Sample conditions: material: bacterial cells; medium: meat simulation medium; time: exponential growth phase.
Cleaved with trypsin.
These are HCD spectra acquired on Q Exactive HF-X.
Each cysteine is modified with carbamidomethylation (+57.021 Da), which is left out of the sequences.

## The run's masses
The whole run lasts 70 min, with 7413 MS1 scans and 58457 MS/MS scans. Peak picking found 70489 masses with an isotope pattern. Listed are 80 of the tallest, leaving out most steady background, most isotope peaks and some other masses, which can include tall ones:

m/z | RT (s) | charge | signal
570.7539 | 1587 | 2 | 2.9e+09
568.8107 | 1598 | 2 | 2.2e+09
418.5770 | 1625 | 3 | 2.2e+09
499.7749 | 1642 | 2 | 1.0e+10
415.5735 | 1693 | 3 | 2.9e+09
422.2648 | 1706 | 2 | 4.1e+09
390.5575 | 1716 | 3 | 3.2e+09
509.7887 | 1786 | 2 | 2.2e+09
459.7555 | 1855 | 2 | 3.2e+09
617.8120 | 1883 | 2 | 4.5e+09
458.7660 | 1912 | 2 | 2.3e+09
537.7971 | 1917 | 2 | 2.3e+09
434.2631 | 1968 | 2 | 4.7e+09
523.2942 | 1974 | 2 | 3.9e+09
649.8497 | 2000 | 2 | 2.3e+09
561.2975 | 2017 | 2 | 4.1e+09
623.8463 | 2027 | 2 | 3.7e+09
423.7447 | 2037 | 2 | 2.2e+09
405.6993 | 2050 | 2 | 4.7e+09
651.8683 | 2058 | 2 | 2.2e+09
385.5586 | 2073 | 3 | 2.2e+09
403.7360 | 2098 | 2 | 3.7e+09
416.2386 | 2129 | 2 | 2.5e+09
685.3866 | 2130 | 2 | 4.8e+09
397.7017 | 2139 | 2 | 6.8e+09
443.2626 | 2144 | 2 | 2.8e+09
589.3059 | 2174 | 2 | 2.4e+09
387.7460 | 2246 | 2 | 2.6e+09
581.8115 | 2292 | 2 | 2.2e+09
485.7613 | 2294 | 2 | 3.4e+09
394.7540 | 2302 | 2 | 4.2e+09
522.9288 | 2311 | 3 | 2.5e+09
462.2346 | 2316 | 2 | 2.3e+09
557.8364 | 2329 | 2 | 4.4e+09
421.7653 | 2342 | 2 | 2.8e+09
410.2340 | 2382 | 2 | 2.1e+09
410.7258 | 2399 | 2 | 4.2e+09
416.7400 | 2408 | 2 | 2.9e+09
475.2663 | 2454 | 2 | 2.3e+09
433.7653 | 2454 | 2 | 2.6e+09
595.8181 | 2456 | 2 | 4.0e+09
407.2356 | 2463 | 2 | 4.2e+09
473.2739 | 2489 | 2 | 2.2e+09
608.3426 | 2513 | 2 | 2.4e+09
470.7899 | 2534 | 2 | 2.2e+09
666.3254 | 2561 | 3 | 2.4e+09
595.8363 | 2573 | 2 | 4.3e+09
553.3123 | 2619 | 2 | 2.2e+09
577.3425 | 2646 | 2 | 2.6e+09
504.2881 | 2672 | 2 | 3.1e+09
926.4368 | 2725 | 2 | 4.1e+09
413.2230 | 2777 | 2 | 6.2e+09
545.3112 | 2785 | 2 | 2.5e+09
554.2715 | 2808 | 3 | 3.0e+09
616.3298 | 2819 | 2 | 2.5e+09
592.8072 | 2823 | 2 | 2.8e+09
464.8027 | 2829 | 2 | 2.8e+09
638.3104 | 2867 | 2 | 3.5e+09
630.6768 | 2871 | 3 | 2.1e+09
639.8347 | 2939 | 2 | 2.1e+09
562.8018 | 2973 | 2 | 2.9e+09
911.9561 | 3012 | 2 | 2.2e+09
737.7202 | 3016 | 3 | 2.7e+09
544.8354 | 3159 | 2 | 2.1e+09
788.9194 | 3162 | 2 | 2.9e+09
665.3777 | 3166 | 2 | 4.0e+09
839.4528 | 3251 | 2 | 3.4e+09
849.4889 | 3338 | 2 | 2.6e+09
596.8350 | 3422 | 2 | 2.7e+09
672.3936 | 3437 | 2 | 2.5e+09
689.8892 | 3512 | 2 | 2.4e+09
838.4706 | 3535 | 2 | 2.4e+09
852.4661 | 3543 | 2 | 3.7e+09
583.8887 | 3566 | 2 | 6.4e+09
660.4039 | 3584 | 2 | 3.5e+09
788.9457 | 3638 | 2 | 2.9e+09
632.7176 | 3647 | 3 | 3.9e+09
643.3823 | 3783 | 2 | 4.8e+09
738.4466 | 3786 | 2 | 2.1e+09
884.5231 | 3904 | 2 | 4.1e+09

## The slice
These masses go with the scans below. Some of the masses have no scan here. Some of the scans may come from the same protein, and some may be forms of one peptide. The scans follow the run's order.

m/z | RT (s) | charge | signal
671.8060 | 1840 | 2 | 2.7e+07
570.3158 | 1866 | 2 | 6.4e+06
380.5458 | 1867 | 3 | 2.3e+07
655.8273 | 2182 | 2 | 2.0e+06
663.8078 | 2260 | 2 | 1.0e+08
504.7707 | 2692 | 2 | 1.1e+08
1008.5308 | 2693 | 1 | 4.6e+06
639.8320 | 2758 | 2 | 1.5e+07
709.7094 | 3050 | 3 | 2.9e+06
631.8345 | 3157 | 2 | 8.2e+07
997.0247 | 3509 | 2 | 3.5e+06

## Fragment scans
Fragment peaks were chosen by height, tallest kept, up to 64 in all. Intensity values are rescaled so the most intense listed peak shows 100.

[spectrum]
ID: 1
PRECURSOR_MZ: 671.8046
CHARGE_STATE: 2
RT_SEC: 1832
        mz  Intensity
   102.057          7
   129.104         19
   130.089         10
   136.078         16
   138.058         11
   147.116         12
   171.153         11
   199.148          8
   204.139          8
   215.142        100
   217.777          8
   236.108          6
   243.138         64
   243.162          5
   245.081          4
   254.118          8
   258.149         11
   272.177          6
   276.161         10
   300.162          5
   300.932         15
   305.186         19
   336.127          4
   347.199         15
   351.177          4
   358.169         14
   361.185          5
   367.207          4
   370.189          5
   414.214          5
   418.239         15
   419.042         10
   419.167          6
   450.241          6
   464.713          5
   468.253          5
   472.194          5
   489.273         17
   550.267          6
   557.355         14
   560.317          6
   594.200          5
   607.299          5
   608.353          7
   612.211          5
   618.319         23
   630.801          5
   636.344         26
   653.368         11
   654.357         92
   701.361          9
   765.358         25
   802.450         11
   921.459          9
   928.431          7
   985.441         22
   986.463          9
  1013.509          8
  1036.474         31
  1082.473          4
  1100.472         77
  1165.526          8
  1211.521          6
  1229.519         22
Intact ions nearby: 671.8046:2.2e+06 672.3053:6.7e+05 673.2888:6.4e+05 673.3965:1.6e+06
Rank 1: IEDGYM(+15.99)EAAAEK
ID confidence: high
Ion assignments: {"102.057": "Imm-E", "129.104": "y1-H2O", "130.089": "y1-NH3", "136.078": "Imm-Y", "147.116": "y1", "215.142": "a2", "243.138": "b2", "245.081": "ED internal", "258.149": "y2-H2O", "276.161": "y2", "347.199": "y3", "358.169": "b3", "418.239": "y4", "419.167": "M(+15.99)EAA internal", "464.713": "y8 2+", "489.273": "y5", "618.319": "y6", "701.361": "y7-CH4SO", "765.358": "y7", "928.431": "y8", "985.441": "y9", "1036.474": "y10-CH4SO", "1082.473": "y10-H2O", "1100.472": "y10", "1165.526": "y11-CH4SO", "1211.521": "y11-H2O", "1229.519": "y11"}

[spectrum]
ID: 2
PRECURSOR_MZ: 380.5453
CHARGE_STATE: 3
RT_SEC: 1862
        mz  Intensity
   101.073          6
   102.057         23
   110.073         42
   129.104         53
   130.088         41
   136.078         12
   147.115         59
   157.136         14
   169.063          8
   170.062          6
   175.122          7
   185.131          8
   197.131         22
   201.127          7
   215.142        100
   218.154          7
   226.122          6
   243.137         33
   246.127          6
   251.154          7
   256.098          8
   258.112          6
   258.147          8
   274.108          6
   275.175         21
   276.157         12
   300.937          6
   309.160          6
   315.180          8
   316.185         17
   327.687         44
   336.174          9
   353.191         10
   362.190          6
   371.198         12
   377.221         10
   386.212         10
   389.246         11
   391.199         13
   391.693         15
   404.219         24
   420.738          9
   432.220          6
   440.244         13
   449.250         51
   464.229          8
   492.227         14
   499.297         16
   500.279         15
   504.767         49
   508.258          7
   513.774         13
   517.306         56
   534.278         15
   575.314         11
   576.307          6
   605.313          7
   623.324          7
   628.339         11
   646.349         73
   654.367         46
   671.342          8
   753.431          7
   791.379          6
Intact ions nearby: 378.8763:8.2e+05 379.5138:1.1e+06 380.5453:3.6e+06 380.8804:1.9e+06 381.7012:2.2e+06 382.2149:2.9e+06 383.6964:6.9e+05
Rank 1: LEGSVHIEGAK
ID confidence: high
Ion assignments: {"102.057": "Imm-E", "110.073": "Imm-H", "129.104": "y1-H2O", "130.088": "y1-NH3", "147.115": "y1", "201.127": "y2-NH3", "215.142": "a2", "218.154": "y2", "243.137": "b2", "251.154": "HI internal", "256.098": "EGS-H2O internal", "258.112": "EGA internal", "258.147": "y3-NH3", "274.108": "EGS internal", "275.175": "y3", "327.687": "y6 2+", "371.198": "IEGA internal", "377.221": "y7 2+", "386.212": "y4-H2O", "404.219": "y4", "420.738": "y8 2+", "440.244": "y9-H2O 2+", "449.250": "y9 2+", "499.297": "y5-H2O", "500.279": "y5-NH3", "504.767": "y10-H2O 2+", "513.774": "y10 2+", "517.306": "y5", "605.313": "b6-H2O", "623.324": "b6", "654.367": "y6", "753.431": "y7"}

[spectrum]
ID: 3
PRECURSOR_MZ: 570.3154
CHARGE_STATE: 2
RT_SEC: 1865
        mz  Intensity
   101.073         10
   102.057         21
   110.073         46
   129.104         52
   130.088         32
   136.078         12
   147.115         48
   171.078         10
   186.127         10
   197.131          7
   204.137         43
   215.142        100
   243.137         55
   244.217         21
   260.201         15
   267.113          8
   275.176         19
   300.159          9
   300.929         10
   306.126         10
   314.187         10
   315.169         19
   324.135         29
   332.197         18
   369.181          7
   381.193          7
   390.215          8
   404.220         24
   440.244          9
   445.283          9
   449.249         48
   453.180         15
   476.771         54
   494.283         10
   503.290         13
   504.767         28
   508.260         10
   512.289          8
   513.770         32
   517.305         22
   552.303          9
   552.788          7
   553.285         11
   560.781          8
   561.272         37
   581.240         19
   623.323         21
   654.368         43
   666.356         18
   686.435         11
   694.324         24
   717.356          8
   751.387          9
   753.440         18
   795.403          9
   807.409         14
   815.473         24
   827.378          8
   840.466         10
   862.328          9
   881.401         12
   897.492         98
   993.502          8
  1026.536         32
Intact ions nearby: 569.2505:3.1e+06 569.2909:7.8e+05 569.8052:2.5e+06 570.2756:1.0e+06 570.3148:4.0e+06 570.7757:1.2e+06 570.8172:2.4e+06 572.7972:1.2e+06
Same neutral mass as scan 2, in a different charge state and at about the same time. Shared peaks include scan 2's y1, y3, y4, y5, y6, y7, y9 2+ and y10 2+.
Rank 1: LEGSVHIEGAK
ID confidence: high
Ion assignments: {"102.057": "Imm-E", "110.073": "Imm-H", "129.104": "y1-H2O", "130.088": "y1-NH3", "147.115": "y1", "215.142": "a2", "243.137": "b2", "275.176": "y3", "300.159": "b3", "369.181": "b4-H2O", "381.193": "GSVH internal", "404.220": "y4", "440.244": "y9-H2O 2+", "449.249": "y9 2+", "504.767": "y10-H2O 2+", "513.770": "y10 2+", "517.305": "y5", "623.323": "b6", "654.368": "y6", "753.440": "y7", "840.466": "y8", "897.492": "y9", "1026.536": "y10"}

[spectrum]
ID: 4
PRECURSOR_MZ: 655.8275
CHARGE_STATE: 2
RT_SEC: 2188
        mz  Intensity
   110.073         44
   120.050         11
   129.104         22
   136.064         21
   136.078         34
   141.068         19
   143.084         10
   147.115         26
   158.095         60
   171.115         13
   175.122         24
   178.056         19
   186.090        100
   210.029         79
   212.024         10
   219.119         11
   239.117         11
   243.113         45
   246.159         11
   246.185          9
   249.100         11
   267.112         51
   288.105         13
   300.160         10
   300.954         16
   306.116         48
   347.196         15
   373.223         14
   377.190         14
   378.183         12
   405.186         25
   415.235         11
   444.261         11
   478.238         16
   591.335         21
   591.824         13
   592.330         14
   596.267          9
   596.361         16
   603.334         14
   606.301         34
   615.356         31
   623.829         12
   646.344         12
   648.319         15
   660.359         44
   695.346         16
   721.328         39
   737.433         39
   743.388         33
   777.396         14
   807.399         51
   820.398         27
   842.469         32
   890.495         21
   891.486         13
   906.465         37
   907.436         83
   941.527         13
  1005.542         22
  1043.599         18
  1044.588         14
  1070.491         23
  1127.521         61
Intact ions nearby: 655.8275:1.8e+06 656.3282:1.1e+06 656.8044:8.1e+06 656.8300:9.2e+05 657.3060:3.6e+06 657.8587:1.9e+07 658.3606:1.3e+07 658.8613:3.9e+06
Rank 1: ASM(+15.99)VVM(+31.99)GPMLAR
ID confidence: very low
Alternative assignments: ASM(+15.99)VVMGPM(+31.99)LAR [very low]
Localization is not certain.
Ion assignments under the best match: {"141.068": "b2-H2O", "158.095": "y1-NH3", "175.122": "y1", "246.159": "y2", "288.105": "b3-H2O", "306.116": "b3", "377.190": "a4", "405.186": "b4", "623.829": "parent-CH4SO 2+", "807.399": "y7", "906.465": "y8", "1005.542": "y9"}

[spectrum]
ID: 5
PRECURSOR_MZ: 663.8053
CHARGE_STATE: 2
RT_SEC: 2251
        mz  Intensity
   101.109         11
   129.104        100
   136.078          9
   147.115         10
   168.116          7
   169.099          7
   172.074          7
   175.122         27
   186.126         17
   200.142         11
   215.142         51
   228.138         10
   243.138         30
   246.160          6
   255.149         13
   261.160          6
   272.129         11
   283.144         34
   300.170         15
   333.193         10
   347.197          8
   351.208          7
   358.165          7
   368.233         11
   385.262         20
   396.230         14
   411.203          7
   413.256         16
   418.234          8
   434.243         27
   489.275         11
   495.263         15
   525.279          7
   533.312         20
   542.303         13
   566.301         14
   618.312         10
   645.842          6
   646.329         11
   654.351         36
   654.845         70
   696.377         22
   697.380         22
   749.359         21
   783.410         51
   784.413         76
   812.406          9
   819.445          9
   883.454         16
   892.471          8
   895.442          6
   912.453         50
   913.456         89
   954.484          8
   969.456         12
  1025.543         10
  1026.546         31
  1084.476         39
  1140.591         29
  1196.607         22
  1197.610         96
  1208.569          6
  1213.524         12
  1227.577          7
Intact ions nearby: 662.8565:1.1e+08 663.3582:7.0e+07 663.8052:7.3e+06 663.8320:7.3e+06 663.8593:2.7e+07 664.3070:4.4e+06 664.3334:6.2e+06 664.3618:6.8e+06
Relative to scan 1, the neutral mass is about 16.00 Da lighter. Shared peaks include scan 1's b2, b3, y1, y3, y4, y5 and y6. Shifted by that mass: that scan's y7 to 749.359, y9 to 969.456, y10 to 1084.476, y11 to 1213.524.
Rank 1: IEDGYMEAAAEK
ID confidence: high
Ion assignments: {"101.109": "Imm-K", "129.104": "y1-H2O", "136.078": "Imm-Y", "147.115": "y1", "215.142": "a2", "243.138": "b2", "347.197": "y3", "358.165": "b3", "418.234": "y4", "489.275": "y5", "618.312": "y6", "749.359": "y7", "969.456": "y9", "1084.476": "y10", "1213.524": "y11"}
Probably co-isolated: KGNLESYVTSAR, 2+, precursor 662.86. Ions: y1 175.122, b2 186.126, y2 246.160, b3 300.170, y3 333.193, b4 413.256, y4 434.243, y5 533.312, b5 542.303, y6 696.377, y7 783.410, y8 912.453, y9 1025.543, y11 1196.607

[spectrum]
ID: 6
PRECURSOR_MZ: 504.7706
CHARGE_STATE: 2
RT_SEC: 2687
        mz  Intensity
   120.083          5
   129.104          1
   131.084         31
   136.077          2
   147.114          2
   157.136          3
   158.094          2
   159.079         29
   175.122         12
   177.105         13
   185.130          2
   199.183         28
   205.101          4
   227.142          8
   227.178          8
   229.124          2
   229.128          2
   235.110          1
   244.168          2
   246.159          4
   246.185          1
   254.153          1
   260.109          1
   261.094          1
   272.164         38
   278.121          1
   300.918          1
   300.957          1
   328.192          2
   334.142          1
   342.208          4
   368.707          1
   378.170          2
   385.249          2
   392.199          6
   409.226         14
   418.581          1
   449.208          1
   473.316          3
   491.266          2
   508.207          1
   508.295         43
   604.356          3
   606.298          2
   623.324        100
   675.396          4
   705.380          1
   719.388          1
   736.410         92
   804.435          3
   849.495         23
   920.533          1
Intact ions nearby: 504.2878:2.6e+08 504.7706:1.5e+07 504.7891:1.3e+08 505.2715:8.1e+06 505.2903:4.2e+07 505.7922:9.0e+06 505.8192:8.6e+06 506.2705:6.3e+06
Rank 1: GFEAMGAVVK
ID confidence: fairly high
Ion assignments: {"120.083": "Imm-F", "129.104": "y1-H2O", "147.114": "y1", "177.105": "a2", "205.101": "b2", "246.185": "y2", "334.142": "b3", "473.316": "y5", "604.356": "y6", "675.396": "y7", "804.435": "y8"}
Probably co-isolated: SAIIDVYAR, 2+, precursor 504.29. Ions: b2 159.079, y1 175.122, y2 246.159, b3 272.164, b4 385.249, y3 409.226, y4 508.295, y5 623.324, y6 736.410, y7 849.495, y8 920.533

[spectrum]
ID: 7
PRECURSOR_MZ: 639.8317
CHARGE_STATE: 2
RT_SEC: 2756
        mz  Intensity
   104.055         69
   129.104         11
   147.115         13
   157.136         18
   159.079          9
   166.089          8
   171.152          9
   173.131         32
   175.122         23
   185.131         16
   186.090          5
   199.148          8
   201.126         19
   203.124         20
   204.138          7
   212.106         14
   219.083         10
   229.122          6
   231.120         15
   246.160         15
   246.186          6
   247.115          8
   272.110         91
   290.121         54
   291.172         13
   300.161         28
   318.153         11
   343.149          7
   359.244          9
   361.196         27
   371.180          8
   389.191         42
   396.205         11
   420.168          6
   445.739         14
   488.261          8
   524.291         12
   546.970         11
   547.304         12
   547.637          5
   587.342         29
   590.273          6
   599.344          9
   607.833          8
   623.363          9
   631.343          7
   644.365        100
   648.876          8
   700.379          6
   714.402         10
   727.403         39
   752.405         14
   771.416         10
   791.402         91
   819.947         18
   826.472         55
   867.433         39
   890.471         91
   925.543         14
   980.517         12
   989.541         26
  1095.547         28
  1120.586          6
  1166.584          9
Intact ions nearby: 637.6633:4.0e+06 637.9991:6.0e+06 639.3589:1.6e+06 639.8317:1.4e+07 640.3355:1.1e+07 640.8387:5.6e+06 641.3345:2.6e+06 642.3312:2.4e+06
Rank 1: ASMVVM(+15.99)GPMLAR
ID confidence: high
Ion assignments: {"104.055": "Imm-M", "159.079": "b2", "171.152": "VV-CO internal", "175.122": "y1", "199.148": "VV internal", "203.124": "MV-CO internal", "219.083": "SM internal", "231.120": "MV internal", "246.160": "y2", "247.115": "VM(+15.99) internal", "272.110": "b3-H2O", "290.121": "b3", "318.153": "SMV internal", "359.244": "y3", "361.196": "a4", "371.180": "b4-H2O", "389.191": "b4", "396.205": "y7 2+", "445.739": "y8 2+", "488.261": "b5", "587.342": "y5", "607.833": "parent-CH4SO 2+", "644.365": "y6", "727.403": "y7-CH4SO", "791.402": "y7", "826.472": "y8-CH4SO", "890.471": "y8", "925.543": "y9-CH4SO", "989.541": "y9", "1120.586": "y10"}
Probably co-isolated: LADIDEVSYVR, 2+, precursor 640.34. Ions: b2 185.131, b3 300.161, y4 524.291, y5 623.363, y6 752.405, y7 867.433, y8 980.517, y9 1095.547, y10 1166.584

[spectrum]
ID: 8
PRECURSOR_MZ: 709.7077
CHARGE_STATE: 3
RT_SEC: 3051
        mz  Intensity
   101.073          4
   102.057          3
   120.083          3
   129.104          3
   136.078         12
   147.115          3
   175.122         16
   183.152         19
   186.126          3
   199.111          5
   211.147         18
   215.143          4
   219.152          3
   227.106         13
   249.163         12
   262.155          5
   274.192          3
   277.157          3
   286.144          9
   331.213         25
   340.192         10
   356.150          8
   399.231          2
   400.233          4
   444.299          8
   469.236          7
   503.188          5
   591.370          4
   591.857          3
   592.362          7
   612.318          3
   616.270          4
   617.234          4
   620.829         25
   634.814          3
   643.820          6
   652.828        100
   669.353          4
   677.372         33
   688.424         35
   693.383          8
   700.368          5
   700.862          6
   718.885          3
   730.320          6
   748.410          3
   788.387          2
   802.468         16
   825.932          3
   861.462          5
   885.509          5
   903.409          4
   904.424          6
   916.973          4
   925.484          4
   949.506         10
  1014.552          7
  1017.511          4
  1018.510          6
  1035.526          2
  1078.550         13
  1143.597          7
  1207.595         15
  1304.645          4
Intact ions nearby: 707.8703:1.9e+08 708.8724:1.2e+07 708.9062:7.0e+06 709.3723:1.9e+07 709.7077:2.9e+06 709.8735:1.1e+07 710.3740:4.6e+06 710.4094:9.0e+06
Rank 1: YLQADVVFEGDKVTVDATR with an M+1 precursor
ID confidence: low
Ion assignments: {"101.073": "Imm-Q", "102.057": "Imm-E", "120.083": "Imm-F", "136.078": "Imm-Y", "175.122": "y1", "249.163": "a2", "277.157": "b2", "669.353": "y12 2+", "718.885": "y13 2+", "825.932": "y15 2+", "861.462": "y16 2+", "916.973": "b17-H2O 2+", "925.484": "y17 2+"}

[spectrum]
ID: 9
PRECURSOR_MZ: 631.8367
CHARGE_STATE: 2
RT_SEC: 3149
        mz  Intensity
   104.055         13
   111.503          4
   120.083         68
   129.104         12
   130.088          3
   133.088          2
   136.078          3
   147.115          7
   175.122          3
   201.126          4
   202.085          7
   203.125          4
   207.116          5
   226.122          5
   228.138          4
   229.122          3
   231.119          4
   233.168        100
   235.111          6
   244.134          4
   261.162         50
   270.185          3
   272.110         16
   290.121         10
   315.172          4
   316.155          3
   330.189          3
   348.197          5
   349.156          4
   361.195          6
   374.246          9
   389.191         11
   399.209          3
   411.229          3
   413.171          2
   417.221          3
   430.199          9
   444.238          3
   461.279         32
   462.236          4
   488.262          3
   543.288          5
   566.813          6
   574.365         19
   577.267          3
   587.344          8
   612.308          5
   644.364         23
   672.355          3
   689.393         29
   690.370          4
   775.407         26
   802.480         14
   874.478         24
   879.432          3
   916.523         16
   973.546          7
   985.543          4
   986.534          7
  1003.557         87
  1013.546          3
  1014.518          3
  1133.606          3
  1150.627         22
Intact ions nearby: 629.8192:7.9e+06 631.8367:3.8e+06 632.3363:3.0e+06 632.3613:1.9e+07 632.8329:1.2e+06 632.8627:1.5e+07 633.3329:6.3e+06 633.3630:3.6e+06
Compared with scan 7, the neutral mass is about 15.99 Da lighter. The peaks in common include that scan's b3, b4, b5, y1, y5 and y6. Moved by the same mass: scan 7's y7 to 775.407, y8 to 874.478, y9 to 973.546.
Rank 1: ASMVVMGPMLAR
ID confidence: high
Ion assignments: {"104.055": "Imm-M", "175.122": "y1", "272.110": "b3-H2O", "290.121": "b3", "361.195": "a4", "389.191": "b4", "488.262": "b5", "587.344": "y5", "644.364": "y6", "775.407": "y7", "874.478": "y8", "973.546": "y9"}
Probably co-isolated: IFSNLDISLNK, 2+, precursor 632.36. Ions: y1 147.115, b2 261.162, b3 348.197, y3 374.246, y4 461.279, y5 574.365, y6 689.393, y7 802.480, y8 916.523, b9 1003.557, y10 1150.627

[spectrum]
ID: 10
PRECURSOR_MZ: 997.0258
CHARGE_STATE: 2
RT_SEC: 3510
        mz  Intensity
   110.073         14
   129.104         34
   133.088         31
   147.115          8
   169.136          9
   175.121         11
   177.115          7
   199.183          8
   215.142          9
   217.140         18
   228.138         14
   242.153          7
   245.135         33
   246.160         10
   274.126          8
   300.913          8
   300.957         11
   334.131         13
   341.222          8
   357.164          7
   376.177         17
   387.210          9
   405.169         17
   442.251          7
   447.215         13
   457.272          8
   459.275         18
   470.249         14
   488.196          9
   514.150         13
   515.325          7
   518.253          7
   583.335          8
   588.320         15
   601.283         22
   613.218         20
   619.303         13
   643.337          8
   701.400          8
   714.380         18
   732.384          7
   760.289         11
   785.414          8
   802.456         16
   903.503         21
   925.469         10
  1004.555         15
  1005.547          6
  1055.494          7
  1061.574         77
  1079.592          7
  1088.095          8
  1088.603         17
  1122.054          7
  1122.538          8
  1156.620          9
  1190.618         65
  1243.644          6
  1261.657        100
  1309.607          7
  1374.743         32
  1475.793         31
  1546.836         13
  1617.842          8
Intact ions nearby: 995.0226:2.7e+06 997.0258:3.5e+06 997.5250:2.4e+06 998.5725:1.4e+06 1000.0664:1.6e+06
Rank 1: IMMAATLAEGTTTLENVAR
ID confidence: high
Ion assignments: {"175.121": "y1", "215.142": "TL internal", "217.140": "a2", "245.135": "b2", "246.160": "y2", "274.126": "MAA internal", "334.131": "MMA internal", "376.177": "b3", "405.169": "MMAA internal", "442.251": "y4-NH3", "447.215": "b4", "459.275": "y4", "518.253": "b5", "588.320": "y5", "601.283": "b6-H2O", "619.303": "b6", "701.400": "y6", "714.380": "b7-H2O", "732.384": "b7", "785.414": "b8-H2O", "802.456": "y7", "903.503": "y8", "1004.555": "y9", "1061.574": "y10", "1190.618": "y11", "1243.644": "y12-H2O", "1261.657": "y12", "1374.743": "y13", "1475.793": "y14", "1546.836": "y15"}

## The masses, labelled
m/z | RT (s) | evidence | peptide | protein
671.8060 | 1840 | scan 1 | IEDGYM(+15.99)EAAAEK | murA
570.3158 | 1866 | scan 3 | LEGSVHIEGAK | murA
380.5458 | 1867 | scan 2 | LEGSVHIEGAK | murA
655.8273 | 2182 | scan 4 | ASM(+15.99)VVM(+31.99)GPMLAR (only a guess) | murA, if the peptide is right
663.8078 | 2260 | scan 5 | IEDGYMEAAAEK | murA
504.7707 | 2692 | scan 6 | GFEAMGAVVK | murA
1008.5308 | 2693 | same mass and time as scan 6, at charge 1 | GFEAMGAVVK | murA
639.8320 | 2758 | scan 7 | ASMVVM(+15.99)GPMLAR | murA
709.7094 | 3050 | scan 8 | YLQADVVFEGDKVTVDATR with an M+1 precursor (only a guess) | murA, if the peptide is right
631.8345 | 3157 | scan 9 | ASMVVMGPMLAR | murA
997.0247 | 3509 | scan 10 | IMMAATLAEGTTTLENVAR | murA

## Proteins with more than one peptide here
- Scans 1, 2, 3, 5, 6, 7, 9 and 10: 5 peptides of UDP-N-acetylglucosamine 1-carboxyvinyltransferase (murA, A0A1D2JY01). These scans cover residues 12-22, 94-105, 130-151 and 170-188 of its 433 residues. Scans 4 and 8 may belong here too.